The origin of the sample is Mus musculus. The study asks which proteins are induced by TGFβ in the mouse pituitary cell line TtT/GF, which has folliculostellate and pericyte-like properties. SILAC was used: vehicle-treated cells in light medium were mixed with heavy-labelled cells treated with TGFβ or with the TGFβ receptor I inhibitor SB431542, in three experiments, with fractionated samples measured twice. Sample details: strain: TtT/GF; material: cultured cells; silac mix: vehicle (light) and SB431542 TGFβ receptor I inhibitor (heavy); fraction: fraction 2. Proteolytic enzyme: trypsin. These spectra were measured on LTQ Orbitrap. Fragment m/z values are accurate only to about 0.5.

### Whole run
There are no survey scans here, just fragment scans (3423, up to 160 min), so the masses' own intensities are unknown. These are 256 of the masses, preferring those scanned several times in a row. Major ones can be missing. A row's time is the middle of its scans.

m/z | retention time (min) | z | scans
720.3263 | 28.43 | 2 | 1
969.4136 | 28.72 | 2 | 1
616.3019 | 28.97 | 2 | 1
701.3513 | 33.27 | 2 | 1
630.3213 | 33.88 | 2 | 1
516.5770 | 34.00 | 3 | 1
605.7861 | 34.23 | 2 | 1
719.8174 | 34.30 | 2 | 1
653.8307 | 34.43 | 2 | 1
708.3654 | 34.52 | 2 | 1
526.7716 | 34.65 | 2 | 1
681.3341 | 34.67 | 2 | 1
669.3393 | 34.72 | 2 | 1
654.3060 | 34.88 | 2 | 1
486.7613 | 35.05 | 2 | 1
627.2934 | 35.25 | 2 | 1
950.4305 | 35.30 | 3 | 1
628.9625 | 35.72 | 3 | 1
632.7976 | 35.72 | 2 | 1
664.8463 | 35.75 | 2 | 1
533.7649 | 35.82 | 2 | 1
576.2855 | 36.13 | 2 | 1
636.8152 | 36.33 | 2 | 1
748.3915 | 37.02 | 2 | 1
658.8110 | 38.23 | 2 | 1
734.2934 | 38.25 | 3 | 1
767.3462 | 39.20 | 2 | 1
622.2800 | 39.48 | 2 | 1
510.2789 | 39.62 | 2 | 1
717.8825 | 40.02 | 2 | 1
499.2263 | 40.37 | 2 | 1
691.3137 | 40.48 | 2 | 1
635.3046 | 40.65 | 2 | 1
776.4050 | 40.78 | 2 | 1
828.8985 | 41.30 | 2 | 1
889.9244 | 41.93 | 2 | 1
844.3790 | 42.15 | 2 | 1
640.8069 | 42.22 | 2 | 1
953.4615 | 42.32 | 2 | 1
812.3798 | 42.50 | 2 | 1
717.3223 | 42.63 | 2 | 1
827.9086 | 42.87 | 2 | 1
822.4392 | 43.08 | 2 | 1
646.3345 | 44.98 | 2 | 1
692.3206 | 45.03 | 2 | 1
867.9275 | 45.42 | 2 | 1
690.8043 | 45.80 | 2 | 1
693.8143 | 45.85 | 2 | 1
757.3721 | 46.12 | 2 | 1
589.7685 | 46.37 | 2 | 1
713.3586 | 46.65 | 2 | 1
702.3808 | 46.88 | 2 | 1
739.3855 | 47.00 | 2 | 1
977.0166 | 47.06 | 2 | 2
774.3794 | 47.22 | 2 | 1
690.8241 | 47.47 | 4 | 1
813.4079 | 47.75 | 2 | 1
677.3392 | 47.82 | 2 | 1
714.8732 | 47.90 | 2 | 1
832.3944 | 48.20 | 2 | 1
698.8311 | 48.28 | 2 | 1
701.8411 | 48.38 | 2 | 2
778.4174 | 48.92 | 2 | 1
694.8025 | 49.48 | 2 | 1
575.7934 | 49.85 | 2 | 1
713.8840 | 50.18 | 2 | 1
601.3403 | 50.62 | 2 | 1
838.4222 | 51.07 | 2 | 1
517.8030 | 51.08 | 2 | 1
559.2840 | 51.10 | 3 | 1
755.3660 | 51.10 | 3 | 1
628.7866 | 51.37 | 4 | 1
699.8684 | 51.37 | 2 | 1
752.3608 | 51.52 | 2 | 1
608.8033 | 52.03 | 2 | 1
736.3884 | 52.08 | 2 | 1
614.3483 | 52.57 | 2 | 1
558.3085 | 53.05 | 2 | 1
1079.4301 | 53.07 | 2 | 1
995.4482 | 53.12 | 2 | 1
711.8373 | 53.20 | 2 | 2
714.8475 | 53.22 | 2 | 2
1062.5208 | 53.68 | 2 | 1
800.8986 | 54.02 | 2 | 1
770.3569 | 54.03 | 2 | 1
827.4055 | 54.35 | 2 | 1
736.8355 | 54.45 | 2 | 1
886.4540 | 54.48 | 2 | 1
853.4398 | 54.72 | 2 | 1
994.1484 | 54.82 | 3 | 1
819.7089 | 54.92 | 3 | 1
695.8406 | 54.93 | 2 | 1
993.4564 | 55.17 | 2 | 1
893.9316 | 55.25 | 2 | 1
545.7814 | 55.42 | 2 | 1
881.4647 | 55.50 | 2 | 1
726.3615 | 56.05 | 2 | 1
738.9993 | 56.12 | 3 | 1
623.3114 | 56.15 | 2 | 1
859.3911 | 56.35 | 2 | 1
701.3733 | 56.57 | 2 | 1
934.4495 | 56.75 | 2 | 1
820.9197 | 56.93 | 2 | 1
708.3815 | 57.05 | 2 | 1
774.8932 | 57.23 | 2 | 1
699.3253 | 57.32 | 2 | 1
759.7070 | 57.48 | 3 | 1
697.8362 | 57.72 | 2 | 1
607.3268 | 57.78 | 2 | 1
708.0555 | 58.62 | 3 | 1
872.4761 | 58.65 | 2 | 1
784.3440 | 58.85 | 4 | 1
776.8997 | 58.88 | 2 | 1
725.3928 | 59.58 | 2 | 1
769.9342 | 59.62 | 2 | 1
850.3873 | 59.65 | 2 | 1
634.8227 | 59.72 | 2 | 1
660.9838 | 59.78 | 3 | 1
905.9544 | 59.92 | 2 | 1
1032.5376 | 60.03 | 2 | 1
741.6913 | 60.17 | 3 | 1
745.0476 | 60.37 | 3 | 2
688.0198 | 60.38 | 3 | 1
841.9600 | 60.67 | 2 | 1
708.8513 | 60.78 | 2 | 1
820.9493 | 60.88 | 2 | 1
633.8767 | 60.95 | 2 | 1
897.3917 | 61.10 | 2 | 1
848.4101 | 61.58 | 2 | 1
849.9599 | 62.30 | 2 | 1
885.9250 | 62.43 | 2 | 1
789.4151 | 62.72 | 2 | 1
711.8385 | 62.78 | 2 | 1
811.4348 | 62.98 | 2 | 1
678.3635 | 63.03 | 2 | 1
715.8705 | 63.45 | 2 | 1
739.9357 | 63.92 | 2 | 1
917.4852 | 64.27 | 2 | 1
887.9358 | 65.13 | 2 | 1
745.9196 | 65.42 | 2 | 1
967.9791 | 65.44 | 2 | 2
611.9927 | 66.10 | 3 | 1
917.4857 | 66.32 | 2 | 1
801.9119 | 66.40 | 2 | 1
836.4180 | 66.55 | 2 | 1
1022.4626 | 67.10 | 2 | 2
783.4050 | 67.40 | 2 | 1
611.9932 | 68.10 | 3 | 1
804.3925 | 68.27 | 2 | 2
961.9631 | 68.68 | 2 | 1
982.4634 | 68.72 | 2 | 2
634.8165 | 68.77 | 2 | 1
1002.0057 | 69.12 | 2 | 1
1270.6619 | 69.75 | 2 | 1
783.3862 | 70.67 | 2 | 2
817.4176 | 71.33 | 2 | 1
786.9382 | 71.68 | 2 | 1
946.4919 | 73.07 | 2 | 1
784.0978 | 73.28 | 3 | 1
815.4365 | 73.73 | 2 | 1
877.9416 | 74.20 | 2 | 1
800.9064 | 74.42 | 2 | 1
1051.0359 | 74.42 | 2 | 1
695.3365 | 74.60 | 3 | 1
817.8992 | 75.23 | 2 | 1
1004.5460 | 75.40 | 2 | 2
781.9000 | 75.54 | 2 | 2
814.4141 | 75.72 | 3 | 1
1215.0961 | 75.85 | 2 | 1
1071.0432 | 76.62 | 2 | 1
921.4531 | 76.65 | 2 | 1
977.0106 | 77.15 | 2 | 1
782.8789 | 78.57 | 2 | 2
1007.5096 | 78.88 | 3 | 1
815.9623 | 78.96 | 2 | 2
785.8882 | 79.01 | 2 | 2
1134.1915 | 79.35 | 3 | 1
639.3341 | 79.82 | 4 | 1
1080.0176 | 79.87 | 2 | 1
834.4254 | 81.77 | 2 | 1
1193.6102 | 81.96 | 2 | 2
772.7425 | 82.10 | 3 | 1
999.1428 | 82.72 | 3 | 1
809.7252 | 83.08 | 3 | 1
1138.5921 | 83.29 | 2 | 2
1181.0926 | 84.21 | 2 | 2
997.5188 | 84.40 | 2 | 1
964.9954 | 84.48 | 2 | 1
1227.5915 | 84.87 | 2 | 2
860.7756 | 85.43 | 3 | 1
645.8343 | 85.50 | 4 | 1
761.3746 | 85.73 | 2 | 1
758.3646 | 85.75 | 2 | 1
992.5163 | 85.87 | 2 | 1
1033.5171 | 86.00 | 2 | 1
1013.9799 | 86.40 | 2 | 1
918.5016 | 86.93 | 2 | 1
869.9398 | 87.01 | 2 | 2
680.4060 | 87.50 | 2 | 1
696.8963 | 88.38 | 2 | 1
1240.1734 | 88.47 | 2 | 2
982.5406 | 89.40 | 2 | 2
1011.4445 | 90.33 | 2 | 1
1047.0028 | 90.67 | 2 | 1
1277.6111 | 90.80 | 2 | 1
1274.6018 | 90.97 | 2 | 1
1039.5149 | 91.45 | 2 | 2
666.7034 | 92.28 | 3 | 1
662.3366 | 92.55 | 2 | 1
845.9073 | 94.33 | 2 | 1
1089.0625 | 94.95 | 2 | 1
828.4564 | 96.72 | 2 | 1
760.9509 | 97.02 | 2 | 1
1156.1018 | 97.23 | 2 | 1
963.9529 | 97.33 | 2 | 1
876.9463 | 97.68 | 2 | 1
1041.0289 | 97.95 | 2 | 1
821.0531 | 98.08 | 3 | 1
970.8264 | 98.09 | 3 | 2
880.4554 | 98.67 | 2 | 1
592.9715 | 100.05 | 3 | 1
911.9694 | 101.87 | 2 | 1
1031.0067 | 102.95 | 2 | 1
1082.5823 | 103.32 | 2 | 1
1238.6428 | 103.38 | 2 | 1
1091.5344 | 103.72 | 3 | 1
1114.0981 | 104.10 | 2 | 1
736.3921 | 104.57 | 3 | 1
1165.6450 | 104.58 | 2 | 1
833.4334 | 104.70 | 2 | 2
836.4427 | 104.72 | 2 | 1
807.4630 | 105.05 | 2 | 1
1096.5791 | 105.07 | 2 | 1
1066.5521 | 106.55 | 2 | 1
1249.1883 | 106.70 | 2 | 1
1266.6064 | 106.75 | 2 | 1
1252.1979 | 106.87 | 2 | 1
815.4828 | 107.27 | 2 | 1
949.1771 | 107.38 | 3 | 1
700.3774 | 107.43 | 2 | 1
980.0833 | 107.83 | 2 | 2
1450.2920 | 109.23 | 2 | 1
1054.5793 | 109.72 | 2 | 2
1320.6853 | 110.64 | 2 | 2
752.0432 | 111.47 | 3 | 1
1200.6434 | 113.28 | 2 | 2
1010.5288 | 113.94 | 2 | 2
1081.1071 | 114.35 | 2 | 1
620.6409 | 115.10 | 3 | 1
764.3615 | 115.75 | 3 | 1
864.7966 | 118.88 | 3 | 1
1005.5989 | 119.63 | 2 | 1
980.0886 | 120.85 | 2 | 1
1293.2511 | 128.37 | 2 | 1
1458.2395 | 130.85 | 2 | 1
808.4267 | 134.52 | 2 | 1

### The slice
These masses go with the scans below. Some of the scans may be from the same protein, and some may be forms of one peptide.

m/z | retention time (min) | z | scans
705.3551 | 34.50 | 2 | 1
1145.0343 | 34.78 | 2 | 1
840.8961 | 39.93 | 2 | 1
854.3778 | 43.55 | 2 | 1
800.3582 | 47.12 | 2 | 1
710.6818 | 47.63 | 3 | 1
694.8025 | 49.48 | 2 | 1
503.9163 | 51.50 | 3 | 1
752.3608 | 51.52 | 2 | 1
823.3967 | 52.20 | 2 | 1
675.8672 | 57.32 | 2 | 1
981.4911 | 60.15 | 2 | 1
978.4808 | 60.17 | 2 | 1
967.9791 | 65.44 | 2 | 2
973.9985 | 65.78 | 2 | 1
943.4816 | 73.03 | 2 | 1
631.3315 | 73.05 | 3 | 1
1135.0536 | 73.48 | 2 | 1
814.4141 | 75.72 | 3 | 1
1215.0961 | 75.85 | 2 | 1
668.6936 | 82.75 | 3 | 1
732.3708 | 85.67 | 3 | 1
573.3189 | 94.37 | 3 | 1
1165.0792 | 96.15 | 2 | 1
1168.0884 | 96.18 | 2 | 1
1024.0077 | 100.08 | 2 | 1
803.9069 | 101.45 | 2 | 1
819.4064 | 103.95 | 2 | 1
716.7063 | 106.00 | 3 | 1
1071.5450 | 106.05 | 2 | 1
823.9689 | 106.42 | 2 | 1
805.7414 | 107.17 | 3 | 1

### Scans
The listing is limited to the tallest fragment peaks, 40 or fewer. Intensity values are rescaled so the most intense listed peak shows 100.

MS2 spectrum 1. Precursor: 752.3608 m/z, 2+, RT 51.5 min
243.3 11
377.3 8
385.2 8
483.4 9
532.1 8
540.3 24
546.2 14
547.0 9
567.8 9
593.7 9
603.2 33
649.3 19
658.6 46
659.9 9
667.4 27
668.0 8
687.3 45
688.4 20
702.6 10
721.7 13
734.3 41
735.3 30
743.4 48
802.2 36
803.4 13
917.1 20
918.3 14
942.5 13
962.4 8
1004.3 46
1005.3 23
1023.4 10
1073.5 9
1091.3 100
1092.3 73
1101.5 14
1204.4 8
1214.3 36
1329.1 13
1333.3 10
Hits: {"VAELSSDDFHLDR": 0.99}
Interpreted peaks: 385.2 (a4+ or y3-H2O+); 540.3 (y4+); 546.2 (y9++); 593.7 (y10-H2O++); 603.2 (y10++); 667.4 (y11++); 687.3 (y5+); 688.4 (y5+ 13C); 743.4 (parent-H2O++); 802.2 (y6+); 803.4 (y6+ 13C); 917.1 (y7+); 918.3 (y7+ 13C); 1004.3 (y8+); 1005.3 (y8+ 13C); 1091.3 (y9+); 1092.3 (y9+ 13C); 1101.5 (b10+); 1204.4 (y10+); 1214.3 (b11+); 1333.3 (y11+)

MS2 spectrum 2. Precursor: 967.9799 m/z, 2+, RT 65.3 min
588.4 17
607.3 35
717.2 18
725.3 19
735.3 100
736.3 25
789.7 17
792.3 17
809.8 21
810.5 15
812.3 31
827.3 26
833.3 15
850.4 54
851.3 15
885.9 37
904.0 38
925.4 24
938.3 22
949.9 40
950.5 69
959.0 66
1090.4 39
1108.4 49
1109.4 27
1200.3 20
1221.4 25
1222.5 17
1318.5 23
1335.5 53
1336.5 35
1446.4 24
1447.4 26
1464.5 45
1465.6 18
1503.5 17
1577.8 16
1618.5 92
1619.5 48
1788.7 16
Hits: {"AGTQIENIEEDFRDGLK": 0.99}
Interpreted peaks: 717.2 (y6-H2O+); 735.3 (y6+); 736.3 (y6+ 13C); 789.7 (y13++); 809.8 (b14++); 827.3 (b8+); 833.3 (y7-NH3+); 850.4 (y7+); 851.3 (y7+ 13C); 904.0 (y15++); 938.3 (b9-H2O+); 959.0 (parent-H2O++); 1108.4 (y9+); 1109.4 (y9+ 13C); 1200.3 (b11+); 1221.4 (y10+); 1222.5 (y10+ 13C); 1318.5 (y11-NH3+); 1335.5 (y11+); 1336.5 (y11+ 13C); 1447.4 (y12-NH3+); 1464.5 (y12+); 1465.6 (y12+ 13C); 1503.5 (b13+); 1577.8 (y13+); 1618.5 (b14+); 1619.5 (b14+ 13C); 1788.7 (b16+)

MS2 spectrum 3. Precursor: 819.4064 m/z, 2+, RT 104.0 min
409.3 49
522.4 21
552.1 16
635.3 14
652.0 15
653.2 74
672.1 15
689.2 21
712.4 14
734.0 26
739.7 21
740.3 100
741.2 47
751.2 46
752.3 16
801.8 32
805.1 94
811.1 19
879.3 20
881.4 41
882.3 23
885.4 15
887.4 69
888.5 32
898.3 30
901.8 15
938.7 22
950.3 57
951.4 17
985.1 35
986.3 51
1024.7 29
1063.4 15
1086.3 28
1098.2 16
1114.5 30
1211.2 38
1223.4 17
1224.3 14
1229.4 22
Hits: {"DNFFQVFSPVFER(+6.02)": 0.60}
Interpreted peaks: 635.3 (y5-H2O+ or b5-NH3+); 653.2 (y5+); 740.3 (y6+); 741.2 (y6+ 13C); 751.2 (b6+); 752.3 (b6+ 13C); 887.4 (y7+); 888.5 (y7+ 13C); 898.3 (b7+); 986.3 (y8+); 1114.5 (y9+)

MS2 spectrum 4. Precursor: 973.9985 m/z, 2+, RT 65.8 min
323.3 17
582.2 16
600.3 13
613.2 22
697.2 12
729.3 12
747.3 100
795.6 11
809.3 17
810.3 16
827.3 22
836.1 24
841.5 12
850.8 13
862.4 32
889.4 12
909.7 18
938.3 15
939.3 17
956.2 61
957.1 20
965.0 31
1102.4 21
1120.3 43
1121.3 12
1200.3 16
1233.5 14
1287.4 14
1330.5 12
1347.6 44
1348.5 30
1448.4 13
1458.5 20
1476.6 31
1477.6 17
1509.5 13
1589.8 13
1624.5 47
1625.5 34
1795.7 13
Compared with scan 2, the neutral mass is about 12.04 Da heavier. Shared peaks include scan 2's b8+ and b11+. Moved by the same mass: that scan's y6+ to 747.3, y7+ to 862.4, y9+ to 1120.3, y10+ to 1233.5, y11+ to 1347.6.
Hits: {"AGTQIENIEEDFR(+6.02)DGLK(+6.02)": 0.99}
Interpreted peaks: 323.3 (y3+); 582.2 (b6-H2O+ or y5-H2O+); 600.3 (y5+); 697.2 (b7-NH3+); 729.3 (y6-H2O+); 747.3 (y6+); 795.6 (y13++); 809.3 (b8-H2O+); 827.3 (b8+); 841.5 (b15++); 862.4 (y7+); 909.7 (y15++); 938.3 (b9-H2O+ or y16++); 939.3 (b9-NH3+); 956.2 (b9+); 957.1 (b9+ 13C); 965.0 (parent-H2O++); 1102.4 (y9-H2O+); 1120.3 (y9+); 1121.3 (y9+ 13C); 1200.3 (b11+); 1233.5 (y10+); 1330.5 (b12-NH3+ or y11-NH3+); 1347.6 (y11+); 1348.5 (y11+ 13C); 1458.5 (y12-H2O+); 1476.6 (y12+); 1477.6 (y12+ 13C); 1509.5 (b13+); 1589.8 (y13+); 1624.5 (b14+); 1625.5 (b14+ 13C)

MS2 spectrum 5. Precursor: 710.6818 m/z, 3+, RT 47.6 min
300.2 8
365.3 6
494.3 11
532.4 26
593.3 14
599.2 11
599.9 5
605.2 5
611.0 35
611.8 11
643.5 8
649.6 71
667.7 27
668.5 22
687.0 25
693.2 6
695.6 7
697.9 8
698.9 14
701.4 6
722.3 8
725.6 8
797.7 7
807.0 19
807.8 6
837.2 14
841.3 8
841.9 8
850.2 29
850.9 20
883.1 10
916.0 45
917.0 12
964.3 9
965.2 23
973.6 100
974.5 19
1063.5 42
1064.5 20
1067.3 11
Hits: {"ALDMSYDHK(+6.02)PEDEVELAR(+6.02)": 0.99}
Interpreted peaks: 300.2 (b3+); 365.3 (y3+); 494.3 (y4+); 532.4 (y9++); 593.3 (y5+); 599.2 (y10++); 611.0 (y15+++); 649.6 (y16+++); 667.7 (y11++); 687.0 (y17+++); 722.3 (y6+); 725.6 (y12++); 797.7 (y13-H2O++); 807.0 (y13++); 837.2 (y7+); 850.2 (y14++); 883.1 (b15++); 916.0 (y15++); 973.6 (y16++); 1063.5 (y9+); 1064.5 (y9+ 13C); 1067.3 (b9+)

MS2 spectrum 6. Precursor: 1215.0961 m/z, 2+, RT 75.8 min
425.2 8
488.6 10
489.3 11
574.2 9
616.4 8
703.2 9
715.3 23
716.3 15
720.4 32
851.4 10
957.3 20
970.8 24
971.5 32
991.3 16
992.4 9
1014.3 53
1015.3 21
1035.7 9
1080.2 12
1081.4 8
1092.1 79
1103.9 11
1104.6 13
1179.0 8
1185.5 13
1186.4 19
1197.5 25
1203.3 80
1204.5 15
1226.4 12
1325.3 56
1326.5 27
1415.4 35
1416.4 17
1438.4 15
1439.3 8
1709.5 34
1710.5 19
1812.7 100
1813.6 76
Hits: {"MDLEKPNYIVPDYMPVVYDK": 0.99}
Interpreted peaks: 425.2 (y3+); 703.2 (y6-NH3+); 720.4 (y6+); 851.4 (y7+); 971.5 (y16++); 991.3 (b8+); 992.4 (b8+ 13C); 1014.3 (y8+); 1015.3 (y8+ 13C); 1035.7 (y17++); 1092.1 (y18++); 1104.6 (b9+); 1185.5 (b10-H2O+); 1186.4 (b10-NH3+); 1203.3 (b10+); 1204.5 (b10+ 13C); 1226.4 (y10+); 1325.3 (y11+); 1326.5 (y11+ 13C); 1415.4 (b12+); 1416.4 (b12+ 13C); 1438.4 (y12+); 1439.3 (y12+ 13C); 1709.5 (b14+); 1710.5 (b14+ 13C); 1812.7 (y15+); 1813.6 (y15+ 13C)

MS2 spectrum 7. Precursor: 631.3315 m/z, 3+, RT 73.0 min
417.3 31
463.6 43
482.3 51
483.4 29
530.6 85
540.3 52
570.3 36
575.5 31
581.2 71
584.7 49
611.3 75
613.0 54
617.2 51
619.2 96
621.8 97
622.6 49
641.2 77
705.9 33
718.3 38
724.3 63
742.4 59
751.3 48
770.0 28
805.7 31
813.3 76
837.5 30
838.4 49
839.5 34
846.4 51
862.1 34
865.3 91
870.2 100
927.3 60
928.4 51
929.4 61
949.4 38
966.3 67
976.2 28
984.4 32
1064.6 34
Hits: {"AQEQLATALQNLEEAEK(+6.02)": 0.99}
Interpreted peaks: 463.6 (b9++); 482.3 (y4+); 540.3 (y9++); 570.3 (b5+); 584.7 (b11++); 611.3 (y5+); 641.2 (b6+ or b12++); 705.9 (b13++); 718.3 (y13++); 724.3 (y6+); 742.4 (b7+); 770.0 (b14++); 805.7 (b15++); 813.3 (b8+); 838.4 (y7+); 966.3 (y8+)

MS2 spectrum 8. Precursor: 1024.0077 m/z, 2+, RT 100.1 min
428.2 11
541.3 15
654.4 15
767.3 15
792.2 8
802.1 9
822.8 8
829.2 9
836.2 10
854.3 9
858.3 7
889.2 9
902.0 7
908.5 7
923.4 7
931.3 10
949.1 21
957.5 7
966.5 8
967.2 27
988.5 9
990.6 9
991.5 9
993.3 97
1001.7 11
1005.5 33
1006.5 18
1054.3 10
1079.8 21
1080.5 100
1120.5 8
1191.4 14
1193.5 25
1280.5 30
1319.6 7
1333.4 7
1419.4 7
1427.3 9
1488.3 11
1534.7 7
Hits: {"MLMEDFSLSPEIILSC(+57.02)R(+6.02)": 0.99}
Interpreted peaks: 428.2 (y3+); 541.3 (y4+); 654.4 (y5+); 767.3 (y6+ or b6+); 836.2 (b7-H2O+); 854.3 (b7+); 902.0 (y15++); 967.2 (b8+); 993.3 (y8+); 1054.3 (b9+); 1080.5 (y9+); 1193.5 (y10+); 1280.5 (y11+ or b11+)

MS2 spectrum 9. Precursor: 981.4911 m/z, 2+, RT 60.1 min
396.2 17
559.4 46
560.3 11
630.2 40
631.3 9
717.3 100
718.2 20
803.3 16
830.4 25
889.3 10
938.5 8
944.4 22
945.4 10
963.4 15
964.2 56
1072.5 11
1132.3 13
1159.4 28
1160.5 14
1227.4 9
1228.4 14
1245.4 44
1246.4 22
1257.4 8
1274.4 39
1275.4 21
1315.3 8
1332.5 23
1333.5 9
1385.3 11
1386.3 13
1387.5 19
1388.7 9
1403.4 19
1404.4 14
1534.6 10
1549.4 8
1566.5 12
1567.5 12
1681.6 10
Hits: {"LAQDFLDSQNLSAYNTR(+6.02)": 0.99}
Interpreted peaks: 396.2 (y3+); 559.4 (y4+); 560.3 (y4+ 13C); 630.2 (y5+); 631.3 (y5+ 13C); 717.3 (y6+); 718.2 (y6+ 13C); 803.3 (b7+); 830.4 (y7+); 889.3 (y15++); 944.4 (y8+); 945.4 (y8+ 13C); 1072.5 (y9+); 1132.3 (b10+); 1159.4 (y10+); 1160.5 (y10+ 13C); 1227.4 (b11-H2O+); 1228.4 (b11-NH3+); 1245.4 (b11+); 1246.4 (b11+ 13C); 1257.4 (y11-NH3+); 1274.4 (y11+); 1275.4 (y11+ 13C); 1315.3 (b12-NH3+); 1332.5 (b12+); 1333.5 (b12+ 13C); 1385.3 (b13-H2O+); 1387.5 (y12+); 1388.7 (y12+ 13C); 1403.4 (b13+); 1404.4 (b13+ 13C); 1534.6 (y13+); 1549.4 (b14-NH3+); 1566.5 (b14+); 1567.5 (b14+ 13C)

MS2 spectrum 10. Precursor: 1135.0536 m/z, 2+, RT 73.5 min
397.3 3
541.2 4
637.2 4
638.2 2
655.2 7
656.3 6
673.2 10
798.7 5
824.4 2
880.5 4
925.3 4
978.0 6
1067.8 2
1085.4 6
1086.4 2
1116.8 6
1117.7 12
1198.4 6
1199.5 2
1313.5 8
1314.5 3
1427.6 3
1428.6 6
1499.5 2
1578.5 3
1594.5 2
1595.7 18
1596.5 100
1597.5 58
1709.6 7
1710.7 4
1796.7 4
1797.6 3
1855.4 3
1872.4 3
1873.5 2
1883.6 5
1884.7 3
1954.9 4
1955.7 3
Hits: {"WQASSLPADDLC(+57.02)TENAIMLK(+6.02)": 0.99}
Interpreted peaks: 397.3 (y3+); 655.2 (b6-H2O+); 673.2 (b6+); 798.7 (y14++); 824.4 (y7+); 925.3 (y8+); 978.0 (y18++); 1085.4 (y9+); 1086.4 (y9+ 13C); 1198.4 (y10+); 1199.5 (y10+ 13C); 1313.5 (y11+); 1314.5 (y11+ 13C); 1427.6 (b13-H2O+); 1499.5 (y13+); 1578.5 (y14-H2O+); 1596.5 (y14+); 1597.5 (y14+ 13C); 1709.6 (y15+); 1710.7 (y15+ 13C); 1796.7 (y16+); 1797.6 (y16+ 13C); 1883.6 (y17+); 1884.7 (y17+ 13C); 1954.9 (y18+); 1955.7 (y18+ 13C)

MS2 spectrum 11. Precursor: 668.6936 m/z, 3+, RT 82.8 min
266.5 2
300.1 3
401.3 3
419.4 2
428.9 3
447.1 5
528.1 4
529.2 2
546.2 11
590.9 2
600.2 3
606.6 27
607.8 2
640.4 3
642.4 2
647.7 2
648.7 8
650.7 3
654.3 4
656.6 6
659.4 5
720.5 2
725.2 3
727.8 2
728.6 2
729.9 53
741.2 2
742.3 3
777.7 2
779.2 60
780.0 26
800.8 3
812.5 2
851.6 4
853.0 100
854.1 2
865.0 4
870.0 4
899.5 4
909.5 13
Hits: {"ADIFVDPVLHTAC(+57.02)ALDIK(+6.02)": 0.90}
Interpreted peaks: 300.1 (b3+); 447.1 (b4+); 546.2 (b5+); 606.6 (y16+++); 640.4 (b12++); 720.5 (b13++); 725.2 (y6+); 729.9 (y13++); 779.2 (y14++); 853.0 (y15++); 870.0 (b16++); 909.5 (y16++)

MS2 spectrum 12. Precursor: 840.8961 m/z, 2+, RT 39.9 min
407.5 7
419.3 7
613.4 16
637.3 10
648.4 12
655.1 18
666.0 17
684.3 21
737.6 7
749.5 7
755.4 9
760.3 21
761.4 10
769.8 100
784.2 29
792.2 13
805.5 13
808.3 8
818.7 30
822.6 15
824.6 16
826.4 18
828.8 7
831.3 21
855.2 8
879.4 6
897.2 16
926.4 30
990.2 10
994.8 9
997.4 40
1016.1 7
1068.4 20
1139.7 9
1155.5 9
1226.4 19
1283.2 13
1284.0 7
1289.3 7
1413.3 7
Hits: {"AAPSAGSAAAAAEEEESR(+6.02)": 0.99}
Interpreted peaks: 613.4 (b8+); 637.3 (y5-H2O+); 655.1 (y5+); 684.3 (b9+); 755.4 (b10+); 769.8 (y16++); 784.2 (y6+); 805.5 (y17++); 808.3 (b11-H2O+); 826.4 (b11+); 855.2 (y7+); 879.4 (b12-H2O+); 897.2 (b12+); 926.4 (y8+); 997.4 (y9+); 1068.4 (y10+); 1139.7 (y11+); 1155.5 (b14+); 1226.4 (y12+); 1283.2 (y13+)

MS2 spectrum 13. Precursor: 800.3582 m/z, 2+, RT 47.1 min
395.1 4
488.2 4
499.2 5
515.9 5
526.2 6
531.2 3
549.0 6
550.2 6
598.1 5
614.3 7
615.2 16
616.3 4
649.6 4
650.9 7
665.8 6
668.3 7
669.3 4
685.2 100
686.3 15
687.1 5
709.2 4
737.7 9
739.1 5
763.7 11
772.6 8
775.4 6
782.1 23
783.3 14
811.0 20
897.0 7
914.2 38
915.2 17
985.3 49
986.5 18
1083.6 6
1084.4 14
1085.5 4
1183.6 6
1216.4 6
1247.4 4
Hits: {"AGC(+57.02)QVVAPSDMMDGR(+6.02)": 0.99}
Interpreted peaks: 488.2 (a5+); 499.2 (b5-NH3+); 615.2 (y5+ or b6+); 668.3 (b7-H2O+); 686.3 (b7+); 914.2 (y8+); 915.2 (y8+ 13C); 985.3 (y9+); 986.5 (y9+ 13C); 1084.4 (y10+); 1085.5 (y10+ 13C); 1247.4 (b12+)

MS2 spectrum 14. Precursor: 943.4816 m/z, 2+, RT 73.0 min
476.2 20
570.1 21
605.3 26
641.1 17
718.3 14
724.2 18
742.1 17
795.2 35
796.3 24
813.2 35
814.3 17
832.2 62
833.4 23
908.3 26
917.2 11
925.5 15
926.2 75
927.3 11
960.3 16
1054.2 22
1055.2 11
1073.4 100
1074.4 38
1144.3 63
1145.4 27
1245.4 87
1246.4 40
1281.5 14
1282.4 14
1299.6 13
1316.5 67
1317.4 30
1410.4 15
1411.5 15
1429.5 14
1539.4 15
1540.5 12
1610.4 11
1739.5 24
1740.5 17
Compared with scan 7, the neutral mass is about 6.02 Da lighter. Recurring here: scan 7's b5+, b7+ and b8+. Moved by the same mass: scan 7's y4+ to 476.2, y5+ to 605.3, y6+ to 718.3, y7+ to 832.2, y8+ to 960.3.
Hits: {"AQEQLATALQNLEEAEK": 0.99}
Interpreted peaks: 476.2 (y4+); 570.1 (b5+); 605.3 (y5+); 641.1 (b6+); 718.3 (y6+); 724.2 (b7-H2O+); 742.1 (b7+); 795.2 (b8-H2O+); 813.2 (b8+); 814.3 (b8+ 13C); 832.2 (y7+); 833.4 (y7+ 13C); 908.3 (b9-H2O+); 926.2 (b9+); 927.3 (b9+ 13C); 960.3 (y8+); 1054.2 (b10+); 1055.2 (b10+ 13C); 1073.4 (y9+); 1074.4 (y9+ 13C); 1144.3 (y10+); 1145.4 (y10+ 13C); 1245.4 (y11+); 1246.4 (y11+ 13C); 1281.5 (b12+); 1282.4 (b12+ 13C); 1299.6 (y12-NH3+); 1316.5 (y12+); 1317.4 (y12+ 13C); 1410.4 (b13+); 1429.5 (y13+); 1539.4 (b14+); 1540.5 (b14+ 13C); 1610.4 (b15+); 1739.5 (b16+); 1740.5 (b16+ 13C)

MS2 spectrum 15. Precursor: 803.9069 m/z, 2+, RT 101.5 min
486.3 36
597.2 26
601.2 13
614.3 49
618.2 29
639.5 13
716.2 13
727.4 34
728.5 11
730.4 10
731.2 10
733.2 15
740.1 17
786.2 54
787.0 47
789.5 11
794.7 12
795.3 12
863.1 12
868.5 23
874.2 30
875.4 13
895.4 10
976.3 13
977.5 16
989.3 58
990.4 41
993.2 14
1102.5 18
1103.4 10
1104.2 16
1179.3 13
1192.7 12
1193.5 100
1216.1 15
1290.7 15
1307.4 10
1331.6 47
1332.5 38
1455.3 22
Hits: {"FQDNLDFIQWFK(+6.02)": 0.99}
Interpreted peaks: 486.3 (y3+); 597.2 (y4-NH3+); 601.2 (b5-NH3+); 614.3 (y4+); 618.2 (b5+); 716.2 (b6-NH3+); 727.4 (y5+); 728.5 (y5+ 13C); 730.4 (y11++); 733.2 (b6+); 794.7 (parent-H2O++); 863.1 (b7-NH3+); 874.2 (y6+); 976.3 (b8-NH3+); 989.3 (y7+); 990.4 (y7+ 13C); 993.2 (b8+); 1102.5 (y8+); 1307.4 (b10+); 1331.6 (y10+); 1332.5 (y10+ 13C)

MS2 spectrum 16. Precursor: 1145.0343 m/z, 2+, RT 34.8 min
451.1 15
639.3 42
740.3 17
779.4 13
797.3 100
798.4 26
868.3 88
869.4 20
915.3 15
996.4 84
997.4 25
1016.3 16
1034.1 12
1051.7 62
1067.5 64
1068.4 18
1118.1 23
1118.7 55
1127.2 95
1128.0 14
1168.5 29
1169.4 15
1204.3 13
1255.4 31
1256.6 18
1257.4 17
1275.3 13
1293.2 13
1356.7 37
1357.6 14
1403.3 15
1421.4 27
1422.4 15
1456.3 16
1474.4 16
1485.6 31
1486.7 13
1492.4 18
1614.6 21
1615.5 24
Hits: {"GETSATQEETSTAQAGTSTAQAR(+6.02)": 0.99}
Interpreted peaks: 451.1 (y4+); 639.3 (y6+); 740.3 (y7+); 797.3 (y8+); 798.4 (y8+ 13C); 868.3 (y9+); 869.4 (y9+ 13C); 915.3 (b9-H2O+); 996.4 (y10+); 997.4 (y10+ 13C); 1016.3 (b10-H2O+); 1051.7 (y21++); 1067.5 (y11+); 1068.4 (y11+ 13C); 1168.5 (y12+); 1169.4 (y12+ 13C); 1204.3 (b12-H2O+); 1255.4 (y13+); 1256.6 (y13+ 13C); 1356.7 (y14+); 1357.6 (y14+ 13C); 1421.4 (b14+); 1422.4 (b14+ 13C); 1474.4 (b15-H2O+); 1485.6 (y15+); 1486.7 (y15+ 13C); 1492.4 (b15+); 1614.6 (y16+); 1615.5 (y16+ 13C)

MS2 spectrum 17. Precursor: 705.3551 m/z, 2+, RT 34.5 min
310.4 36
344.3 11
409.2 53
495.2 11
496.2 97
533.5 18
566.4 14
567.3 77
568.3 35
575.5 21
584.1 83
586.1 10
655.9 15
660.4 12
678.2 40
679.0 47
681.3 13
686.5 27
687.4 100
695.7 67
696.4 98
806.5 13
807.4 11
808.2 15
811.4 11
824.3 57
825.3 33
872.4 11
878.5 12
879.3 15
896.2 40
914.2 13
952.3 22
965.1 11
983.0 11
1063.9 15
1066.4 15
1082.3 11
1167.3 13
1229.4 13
Hits: {"ELTNQQEASVER(+6.02)": 0.99}
Interpreted peaks: 310.4 (y2+); 344.3 (b3+); 409.2 (y3+); 496.2 (y4+); 567.3 (y5+); 568.3 (y5+ 13C); 584.1 (y10++); 586.1 (b5+); 824.3 (y7+); 825.3 (y7+ 13C); 914.2 (b8+); 952.3 (y8+); 1066.4 (y9+); 1167.3 (y10+); 1229.4 (b11+)

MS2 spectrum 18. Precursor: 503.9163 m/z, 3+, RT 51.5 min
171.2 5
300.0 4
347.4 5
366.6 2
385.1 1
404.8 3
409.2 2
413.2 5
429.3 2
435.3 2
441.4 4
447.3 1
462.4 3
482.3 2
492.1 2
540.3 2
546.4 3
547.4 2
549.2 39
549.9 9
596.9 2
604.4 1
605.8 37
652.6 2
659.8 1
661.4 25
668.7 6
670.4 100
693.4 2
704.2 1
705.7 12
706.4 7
Relative to scan 1, this peptide measures about 6.02 Da heavier. Shifted by that mass, divided by the ion's charge: scan 1's y4+ to 546.4, y9++ to 549.2, y10++ to 605.8, y11++ to 670.4.
Hits: {"VAELSSDDFHLDR(+6.02)": 0.99}
Interpreted peaks: 171.2 (b2+); 300.0 (b3+); 347.4 (y5++); 404.8 (y6++); 413.2 (b4+); 462.4 (y7++); 540.3 (y9-H2O++); 546.4 (y4+); 549.2 (y9++); 596.9 (y10-H2O++); 605.8 (y10++); 661.4 (y11-H2O++); 670.4 (y11++); 705.7 (y12++)

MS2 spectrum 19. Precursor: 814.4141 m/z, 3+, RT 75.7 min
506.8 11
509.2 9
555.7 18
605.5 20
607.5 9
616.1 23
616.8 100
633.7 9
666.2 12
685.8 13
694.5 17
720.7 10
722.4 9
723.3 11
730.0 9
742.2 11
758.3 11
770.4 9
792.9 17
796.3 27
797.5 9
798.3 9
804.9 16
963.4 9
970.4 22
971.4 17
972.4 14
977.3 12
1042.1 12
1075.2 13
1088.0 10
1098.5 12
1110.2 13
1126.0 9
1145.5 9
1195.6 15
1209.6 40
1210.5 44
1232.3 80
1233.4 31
Hits: {"MDLEK(+6.02)PNYIVPDYMPVVYDK(+6.02)": 0.99}
Interpreted peaks: 555.7 (b9++); 605.5 (b10++); 616.8 (y10++); 666.2 (y11++); 792.9 (b13++); 977.3 (y16++); 1110.2 (b9+); 1209.6 (b10+); 1232.3 (y10+); 1233.4 (y10+ 13C)

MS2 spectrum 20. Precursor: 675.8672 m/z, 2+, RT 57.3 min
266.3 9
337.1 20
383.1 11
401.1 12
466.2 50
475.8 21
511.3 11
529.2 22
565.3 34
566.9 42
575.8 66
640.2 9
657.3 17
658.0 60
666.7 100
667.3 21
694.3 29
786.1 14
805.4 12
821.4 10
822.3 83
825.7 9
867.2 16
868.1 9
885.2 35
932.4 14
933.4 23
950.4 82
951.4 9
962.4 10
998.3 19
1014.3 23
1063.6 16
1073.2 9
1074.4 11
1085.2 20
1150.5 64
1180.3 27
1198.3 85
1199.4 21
Hits: {"AESLQQEVEALK(+6.02)": 0.99}
Interpreted peaks: 266.3 (y2+); 337.1 (y3+); 383.1 (b4-H2O+); 401.1 (b4+); 466.2 (y4+); 475.8 (y8++); 529.2 (b5+); 565.3 (y5+); 575.8 (y10++); 640.2 (b6-NH3+ or y11++); 657.3 (b6+); 666.7 (parent-H2O++); 694.3 (y6+); 786.1 (b7+); 805.4 (y7-NH3+); 822.3 (y7+); 867.2 (b8-H2O+); 868.1 (b8-H2O+ 13C); 885.2 (b8+); 932.4 (y8-H2O+); 933.4 (y8-NH3+); 950.4 (y8+); 951.4 (y8+ 13C); 1014.3 (b9+); 1063.6 (y9+); 1085.2 (b10+); 1150.5 (y10+); 1198.3 (b11+); 1199.4 (b11+ 13C)

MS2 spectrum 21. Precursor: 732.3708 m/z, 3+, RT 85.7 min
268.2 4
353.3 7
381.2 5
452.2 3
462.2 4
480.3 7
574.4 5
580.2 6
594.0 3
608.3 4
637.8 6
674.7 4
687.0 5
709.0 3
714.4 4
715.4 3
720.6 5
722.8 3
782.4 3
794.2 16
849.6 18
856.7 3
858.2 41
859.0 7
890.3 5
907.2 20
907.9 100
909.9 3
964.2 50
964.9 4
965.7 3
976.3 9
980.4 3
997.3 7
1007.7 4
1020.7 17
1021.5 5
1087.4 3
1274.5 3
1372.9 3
Hits: {"GPLLVQDVVFTDEMAHFDR(+6.02)": 0.99}
Interpreted peaks: 268.2 (b3+); 381.2 (b4+); 462.2 (b5-H2O+); 480.3 (b5+); 580.2 (y4+); 608.3 (b6+); 637.8 (y10++); 782.4 (y6+); 794.2 (y13++); 849.6 (y14-H2O++ or y14-NH3++); 858.2 (y14++); 907.9 (y15++); 964.2 (y16++); 1020.7 (y17++); 1274.5 (y10+)

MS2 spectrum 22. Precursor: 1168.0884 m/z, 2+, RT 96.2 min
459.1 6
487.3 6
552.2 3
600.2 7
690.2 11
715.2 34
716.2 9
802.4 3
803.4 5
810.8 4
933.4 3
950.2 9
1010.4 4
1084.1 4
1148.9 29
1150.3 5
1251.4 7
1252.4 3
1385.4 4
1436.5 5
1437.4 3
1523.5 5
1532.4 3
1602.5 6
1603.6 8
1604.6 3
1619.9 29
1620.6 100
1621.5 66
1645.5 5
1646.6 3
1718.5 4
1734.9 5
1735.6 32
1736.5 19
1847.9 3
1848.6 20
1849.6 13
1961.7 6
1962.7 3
Hits: {"YPLIIDPSGQATEFIMNEYK(+6.02)": 0.99}
Interpreted peaks: 459.1 (a4+); 487.3 (b4+); 600.2 (b5+); 690.2 (y5+); 715.2 (b6+); 716.2 (b6+ 13C); 803.4 (y6+); 810.8 (y14++); 933.4 (y7-NH3+); 950.2 (y7+); 1251.4 (y10+); 1252.4 (y10+ 13C); 1385.4 (b13+); 1436.5 (y12+); 1437.4 (y12+ 13C); 1523.5 (y13+); 1602.5 (y14-H2O+); 1603.6 (y14-NH3+); 1604.6 (y14-NH3+ 13C); 1620.6 (y14+); 1621.5 (y14+ 13C); 1645.5 (b15+); 1646.6 (b15+ 13C); 1718.5 (y15-NH3+); 1735.6 (y15+); 1736.5 (y15+ 13C); 1848.6 (y16+); 1849.6 (y16+ 13C); 1961.7 (y17+); 1962.7 (y17+ 13C)

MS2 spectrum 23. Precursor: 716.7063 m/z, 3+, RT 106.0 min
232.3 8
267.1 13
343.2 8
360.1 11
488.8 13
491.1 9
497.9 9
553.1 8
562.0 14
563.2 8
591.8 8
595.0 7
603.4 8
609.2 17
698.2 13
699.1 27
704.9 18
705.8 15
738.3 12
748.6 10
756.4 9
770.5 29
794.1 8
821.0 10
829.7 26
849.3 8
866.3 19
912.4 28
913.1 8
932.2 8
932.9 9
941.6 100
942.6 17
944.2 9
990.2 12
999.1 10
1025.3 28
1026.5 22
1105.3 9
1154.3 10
Hits: {"TPMGIILDALEQQEDNINK(+6.02)": 0.90}
Interpreted peaks: 267.1 (y2+); 497.9 (y8++); 562.0 (y9++); 595.0 (b6-H2O+); 609.2 (y5+); 698.2 (a7+); 738.3 (y6+); 770.5 (b14++); 849.3 (y7-NH3+); 866.3 (y7+); 912.4 (b9+); 932.2 (b17-H2O++); 941.6 (b17++); 1025.3 (b10+); 1026.5 (b10+ 13C); 1154.3 (b11+)

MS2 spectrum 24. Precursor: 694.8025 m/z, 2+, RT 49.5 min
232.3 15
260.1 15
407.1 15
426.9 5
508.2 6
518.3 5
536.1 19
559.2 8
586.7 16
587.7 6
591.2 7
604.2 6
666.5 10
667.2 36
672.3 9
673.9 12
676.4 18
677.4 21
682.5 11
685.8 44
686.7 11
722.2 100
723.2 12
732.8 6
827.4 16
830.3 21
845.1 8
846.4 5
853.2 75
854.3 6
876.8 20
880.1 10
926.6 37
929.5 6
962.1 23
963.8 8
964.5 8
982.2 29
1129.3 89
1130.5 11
Hits: {"C(+57.02)VFEMPNENDK(+6.02)": 0.85}
Interpreted peaks: 407.1 (b3+); 508.2 (a4+); 536.1 (b4+); 667.2 (b5+); 685.8 (parent-H2O++); 722.2 (y6+); 723.2 (y6+ 13C); 853.2 (y7+); 854.3 (y7+ 13C); 982.2 (y8+); 1129.3 (y9+); 1130.5 (y9+ 13C)

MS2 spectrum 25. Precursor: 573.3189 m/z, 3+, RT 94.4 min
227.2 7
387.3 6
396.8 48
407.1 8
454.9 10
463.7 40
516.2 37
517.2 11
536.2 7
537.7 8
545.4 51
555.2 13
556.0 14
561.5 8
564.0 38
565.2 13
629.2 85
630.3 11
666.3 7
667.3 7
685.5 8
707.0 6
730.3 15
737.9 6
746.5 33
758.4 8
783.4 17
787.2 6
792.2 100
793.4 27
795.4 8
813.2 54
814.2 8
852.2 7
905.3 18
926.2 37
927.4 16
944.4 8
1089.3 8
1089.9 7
Hits: {"LLETIDQLYLEYAK(+6.02)": 0.99}
Interpreted peaks: 227.2 (b2+); 396.8 (y6++); 407.1 (b7++); 463.7 (b8++); 516.2 (y4+); 536.2 (b9-H2O++); 545.4 (b9++); 629.2 (y5+); 630.3 (y5+ 13C); 666.3 (b11++); 746.5 (y12++); 783.4 (b13++); 792.2 (y6+); 793.4 (y6+ 13C); 813.2 (b7+); 814.2 (b7+ 13C); 905.3 (y7+); 926.2 (b8+); 927.4 (b8+ 13C); 1089.3 (b9+)

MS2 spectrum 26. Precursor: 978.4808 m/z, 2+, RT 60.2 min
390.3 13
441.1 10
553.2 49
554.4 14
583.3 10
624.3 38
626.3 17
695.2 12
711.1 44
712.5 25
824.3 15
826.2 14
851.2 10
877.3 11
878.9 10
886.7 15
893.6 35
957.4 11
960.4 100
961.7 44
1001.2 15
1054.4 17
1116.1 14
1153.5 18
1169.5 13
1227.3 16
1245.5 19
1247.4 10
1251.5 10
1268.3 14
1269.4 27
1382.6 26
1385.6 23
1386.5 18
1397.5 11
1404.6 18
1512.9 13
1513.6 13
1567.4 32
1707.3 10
Compared with scan 9, the neutral mass is about 6.02 Da lighter. Recurring here: that scan's b11+. Shifted by that mass: that scan's y3+ to 390.3, y4+ to 553.2, y5+ to 624.3, y6+ to 711.1, y7+ to 824.3.
Hits: {"LAQDFLDSQNLSAYNTR": 0.99}
Interpreted peaks: 390.3 (y3+); 553.2 (y4+); 624.3 (y5+); 711.1 (y6+); 824.3 (y7+); 877.3 (y15-H2O++); 886.7 (y15++); 1153.5 (y10+); 1245.5 (b11+); 1251.5 (y11-NH3+); 1268.3 (y11+); 1385.6 (b13-H2O+); 1386.5 (b13-H2O+ 13C)

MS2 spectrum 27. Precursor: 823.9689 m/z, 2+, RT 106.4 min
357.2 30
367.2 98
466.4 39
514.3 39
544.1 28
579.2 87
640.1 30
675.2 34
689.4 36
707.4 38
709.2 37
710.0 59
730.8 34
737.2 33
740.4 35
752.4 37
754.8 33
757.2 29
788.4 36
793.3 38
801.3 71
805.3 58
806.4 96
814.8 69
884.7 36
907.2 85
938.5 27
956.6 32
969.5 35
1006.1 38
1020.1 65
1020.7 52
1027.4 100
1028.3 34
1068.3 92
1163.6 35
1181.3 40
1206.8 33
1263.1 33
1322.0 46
Hits: {"VLIDWINDVLVGER(+6.02)": 0.99}
Interpreted peaks: 367.2 (y3+); 466.4 (y4+); 579.2 (y5+); 740.4 (b6+); 793.3 (y7+); 814.8 (parent-H2O++); 907.2 (y8+); 969.5 (b8+); 1020.7 (y9+); 1068.3 (b9+); 1206.8 (y10+)

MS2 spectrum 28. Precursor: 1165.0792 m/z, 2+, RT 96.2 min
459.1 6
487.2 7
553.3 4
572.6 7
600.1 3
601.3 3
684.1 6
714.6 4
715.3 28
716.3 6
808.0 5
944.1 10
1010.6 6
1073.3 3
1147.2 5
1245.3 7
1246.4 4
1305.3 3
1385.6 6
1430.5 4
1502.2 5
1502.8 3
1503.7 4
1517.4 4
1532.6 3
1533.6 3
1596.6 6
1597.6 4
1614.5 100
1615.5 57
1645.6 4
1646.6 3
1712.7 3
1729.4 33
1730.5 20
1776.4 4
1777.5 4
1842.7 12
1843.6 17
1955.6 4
Relative to scan 22, this peptide measures about 6.02 Da lighter. Recurring here: scan 22's b4+, b5+, b6+, b13+ and b15+. Shifted by that mass: that scan's y5+ to 684.1, y7+ to 944.1, y10+ to 1245.3, y12+ to 1430.5, y13+ to 1517.4.
Hits: {"YPLIIDPSGQATEFIMNEYK": 0.99}
Interpreted peaks: 459.1 (a4+); 487.2 (b4+); 600.1 (b5+); 684.1 (y5+); 715.3 (b6+); 716.3 (b6+ 13C); 808.0 (y14++); 944.1 (y7+); 1073.3 (y8+); 1245.3 (y10+); 1246.4 (y10+ 13C); 1385.6 (b13+); 1430.5 (y12+); 1517.4 (y13+); 1532.6 (b14+); 1533.6 (b14+ 13C); 1596.6 (y14-H2O+); 1614.5 (y14+); 1615.5 (y14+ 13C); 1645.6 (b15+); 1646.6 (b15+ 13C); 1712.7 (y15-NH3+); 1729.4 (y15+); 1730.5 (y15+ 13C); 1842.7 (y16+); 1843.6 (y16+ 13C); 1955.6 (y17+)

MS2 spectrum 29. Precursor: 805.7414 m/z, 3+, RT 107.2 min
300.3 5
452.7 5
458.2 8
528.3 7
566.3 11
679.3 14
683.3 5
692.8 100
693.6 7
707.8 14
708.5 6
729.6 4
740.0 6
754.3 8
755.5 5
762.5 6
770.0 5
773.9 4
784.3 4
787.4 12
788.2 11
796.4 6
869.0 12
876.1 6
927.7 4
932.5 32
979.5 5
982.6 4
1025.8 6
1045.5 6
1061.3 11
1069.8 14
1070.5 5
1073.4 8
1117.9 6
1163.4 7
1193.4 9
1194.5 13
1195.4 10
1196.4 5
Hits: {"IYPEEMIQTGISAIDGMNSIAR(+6.02)": 0.90}
Interpreted peaks: 566.3 (y5+); 679.3 (y6-H2O+); 754.3 (y7+); 773.9 (b14++); 869.0 (y8+); 876.1 (b7+); 1025.8 (b19++); 1061.3 (y20-NH3++ or y20-H2O++); 1069.8 (y20++); 1073.4 (b20-H2O++); 1117.9 (b21++)

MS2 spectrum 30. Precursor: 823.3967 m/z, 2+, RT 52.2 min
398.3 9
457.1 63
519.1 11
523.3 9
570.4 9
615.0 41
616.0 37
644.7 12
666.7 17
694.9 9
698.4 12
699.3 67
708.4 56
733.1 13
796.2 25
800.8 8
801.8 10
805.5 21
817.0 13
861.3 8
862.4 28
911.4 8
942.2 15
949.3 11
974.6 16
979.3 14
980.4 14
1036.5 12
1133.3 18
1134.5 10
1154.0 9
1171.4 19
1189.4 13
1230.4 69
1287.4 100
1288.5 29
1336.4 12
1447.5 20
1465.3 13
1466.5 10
Hits: {"TEQGPPSSEYIFER(+6.02)": 0.99}
Interpreted peaks: 457.1 (y3+); 699.3 (y12-H2O++); 708.4 (y12++); 733.1 (y5+); 862.4 (y6+); 949.3 (y7+); 1036.5 (y8+); 1133.3 (y9+); 1171.4 (b11-H2O+); 1189.4 (b11+); 1230.4 (y10+); 1287.4 (y11+); 1288.5 (y11+ 13C); 1336.4 (b12+); 1447.5 (b13-H2O+); 1465.3 (b13+); 1466.5 (b13+ 13C)

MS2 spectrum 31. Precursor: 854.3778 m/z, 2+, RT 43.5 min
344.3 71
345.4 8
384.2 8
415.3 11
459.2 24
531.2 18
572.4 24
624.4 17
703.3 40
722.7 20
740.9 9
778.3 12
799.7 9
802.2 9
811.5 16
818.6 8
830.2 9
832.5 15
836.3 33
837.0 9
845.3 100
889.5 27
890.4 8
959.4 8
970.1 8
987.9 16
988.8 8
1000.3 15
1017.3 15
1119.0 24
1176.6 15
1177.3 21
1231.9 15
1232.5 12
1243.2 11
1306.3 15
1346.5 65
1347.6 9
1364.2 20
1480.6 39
Hits: {"QVSSEC(+57.02)QGEMLDYR(+6.02)": 0.99}
Interpreted peaks: 344.3 (y2+); 384.2 (b4-H2O+); 459.2 (y3+); 531.2 (b5+); 572.4 (y4+); 703.3 (y5+); 740.9 (y12++); 802.2 (b7-NH3+); 832.5 (y6+); 845.3 (parent-H2O++); 889.5 (y7+); 890.4 (y7+ 13C); 1017.3 (y8+); 1177.3 (y9+); 1232.5 (b11-NH3+); 1306.3 (y10+); 1346.5 (b12-H2O+); 1480.6 (y12+)

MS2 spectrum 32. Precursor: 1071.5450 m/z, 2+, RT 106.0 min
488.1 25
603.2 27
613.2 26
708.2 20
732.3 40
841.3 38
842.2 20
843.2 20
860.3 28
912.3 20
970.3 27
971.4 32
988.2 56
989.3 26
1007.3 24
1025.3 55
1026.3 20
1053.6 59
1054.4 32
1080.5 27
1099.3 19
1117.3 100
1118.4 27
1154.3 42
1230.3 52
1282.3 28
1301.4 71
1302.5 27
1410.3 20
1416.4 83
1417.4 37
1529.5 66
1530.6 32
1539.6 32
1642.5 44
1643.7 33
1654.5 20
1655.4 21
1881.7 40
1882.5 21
Against scan 23, the neutral mass is about 6.02 Da lighter. The peaks in common include that scan's b9+, b10+ and b11+. Shifted by that mass: scan 23's y5+ to 603.2, y6+ to 732.3, y7+ to 860.3.
Hits: {"TPMGIILDALEQQEDNINK": 0.99}
Interpreted peaks: 488.1 (y4+); 603.2 (y5+); 613.2 (b6+); 708.2 (b7-H2O+); 732.3 (y6+); 841.3 (b8+); 843.2 (y7-NH3+); 860.3 (y7+); 912.3 (b9+); 970.3 (y8-H2O+); 988.2 (y8+); 989.3 (y8+ 13C); 1007.3 (b10-H2O+); 1025.3 (b10+); 1026.3 (b10+ 13C); 1099.3 (y9-H2O+); 1117.3 (y9+); 1118.4 (y9+ 13C); 1154.3 (b11+); 1230.3 (y10+); 1282.3 (b12+); 1301.4 (y11+); 1302.5 (y11+ 13C); 1416.4 (y12+); 1417.4 (y12+ 13C); 1529.5 (y13+); 1530.6 (y13+ 13C); 1539.6 (b14+); 1642.5 (y14+); 1654.5 (b15+); 1655.4 (b15+ 13C); 1881.7 (b17+); 1882.5 (b17+ 13C)

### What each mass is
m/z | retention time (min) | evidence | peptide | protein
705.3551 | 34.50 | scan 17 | ELTNQQEASVER(+6.02) | Dctn1
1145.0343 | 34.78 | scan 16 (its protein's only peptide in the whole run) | GETSATQEETSTAQAGTSTAQAR(+6.02) | Ifi204 (rests on one peptide)
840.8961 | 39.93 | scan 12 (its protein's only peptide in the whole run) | AAPSAGSAAAAAEEEESR(+6.02) | Utp18 (rests on one peptide)
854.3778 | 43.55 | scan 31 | QVSSEC(+57.02)QGEMLDYR(+6.02) | Glg1
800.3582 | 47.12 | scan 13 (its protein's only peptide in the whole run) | AGC(+57.02)QVVAPSDMMDGR(+6.02) | Alad (rests on one peptide)
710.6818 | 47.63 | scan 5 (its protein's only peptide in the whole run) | ALDMSYDHK(+6.02)PEDEVELAR(+6.02) | Ppm1g (rests on one peptide)
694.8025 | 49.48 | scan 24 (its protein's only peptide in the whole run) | C(+57.02)VFEMPNENDK(+6.02) | Vapa (rests on one peptide)
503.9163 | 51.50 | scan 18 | VAELSSDDFHLDR(+6.02) | Glg1
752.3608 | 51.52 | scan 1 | VAELSSDDFHLDR | Glg1
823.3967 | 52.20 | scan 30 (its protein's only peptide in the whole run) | TEQGPPSSEYIFER(+6.02) | Oat (rests on one peptide)
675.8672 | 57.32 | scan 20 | AESLQQEVEALK(+6.02) | Dctn1
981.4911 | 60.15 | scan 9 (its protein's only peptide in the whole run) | LAQDFLDSQNLSAYNTR(+6.02) | Dpp3 (rests on one peptide)
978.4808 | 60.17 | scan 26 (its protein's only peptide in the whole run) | LAQDFLDSQNLSAYNTR | Dpp3 (rests on one peptide)
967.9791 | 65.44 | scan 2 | AGTQIENIEEDFRDGLK | Actn1
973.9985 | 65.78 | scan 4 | AGTQIENIEEDFR(+6.02)DGLK(+6.02) | Actn1
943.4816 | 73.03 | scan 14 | AQEQLATALQNLEEAEK | Tpm4
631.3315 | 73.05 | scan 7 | AQEQLATALQNLEEAEK(+6.02) | Tpm4
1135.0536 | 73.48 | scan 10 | WQASSLPADDLC(+57.02)TENAIMLK(+6.02) | Dync1h1
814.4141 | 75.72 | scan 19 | MDLEK(+6.02)PNYIVPDYMPVVYDK(+6.02) | Dync1h1
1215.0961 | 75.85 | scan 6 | MDLEKPNYIVPDYMPVVYDK | Dync1h1
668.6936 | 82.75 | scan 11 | ADIFVDPVLHTAC(+57.02)ALDIK(+6.02) | Glg1
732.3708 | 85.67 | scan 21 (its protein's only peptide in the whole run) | GPLLVQDVVFTDEMAHFDR(+6.02) | Cat (rests on one peptide)
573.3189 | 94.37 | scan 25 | LLETIDQLYLEYAK(+6.02) | Actn1
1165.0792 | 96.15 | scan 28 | YPLIIDPSGQATEFIMNEYK | Dync1h1
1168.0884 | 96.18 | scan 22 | YPLIIDPSGQATEFIMNEYK(+6.02) | Dync1h1
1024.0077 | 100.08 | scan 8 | MLMEDFSLSPEIILSC(+57.02)R(+6.02) | Glg1
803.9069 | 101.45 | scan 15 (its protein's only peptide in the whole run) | FQDNLDFIQWFK(+6.02) | Mapre2 (rests on one peptide)
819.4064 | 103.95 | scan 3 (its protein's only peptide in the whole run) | DNFFQVFSPVFER(+6.02) (uncertain) | Dnajc2, if the peptide is right (rests on one peptide)
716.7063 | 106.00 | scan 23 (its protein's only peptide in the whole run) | TPMGIILDALEQQEDNINK(+6.02) | Arl6ip5 (rests on one peptide)
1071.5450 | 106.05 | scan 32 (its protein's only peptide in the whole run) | TPMGIILDALEQQEDNINK | Arl6ip5 (rests on one peptide)
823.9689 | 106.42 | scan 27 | VLIDWINDVLVGER(+6.02) | Parva
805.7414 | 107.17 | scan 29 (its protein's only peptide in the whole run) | IYPEEMIQTGISAIDGMNSIAR(+6.02) | Atp6v1b2 (rests on one peptide)

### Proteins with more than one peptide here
- Scans 1, 8, 11, 18 and 31: 4 peptides of Golgi apparatus protein 1 (Glg1, Q61543). These scans cover residues 294-306, 410-423, 425-441 and 1055-1072 of its 1175 residues.
- Scans 2, 4 and 25: 2 peptides of Alpha-actinin-1 (Actn1, Q7TPR4). These scans cover residues 48-64 and 503-516 of its 892 residues.
- Scans 6, 10, 19, 22 and 28: 3 peptides of Cytoplasmic dynein 1 heavy chain 1 (Dync1h1, Q9JHU4). These scans cover residues 3111-3130, 3560-3579 and 3584-3603 of its 4644 residues.
- Scans 17 and 20: 2 peptides of Dynactin subunit 1 (Dctn1, O08788). These scans cover residues 318-329 and 533-544 of its 1281 residues.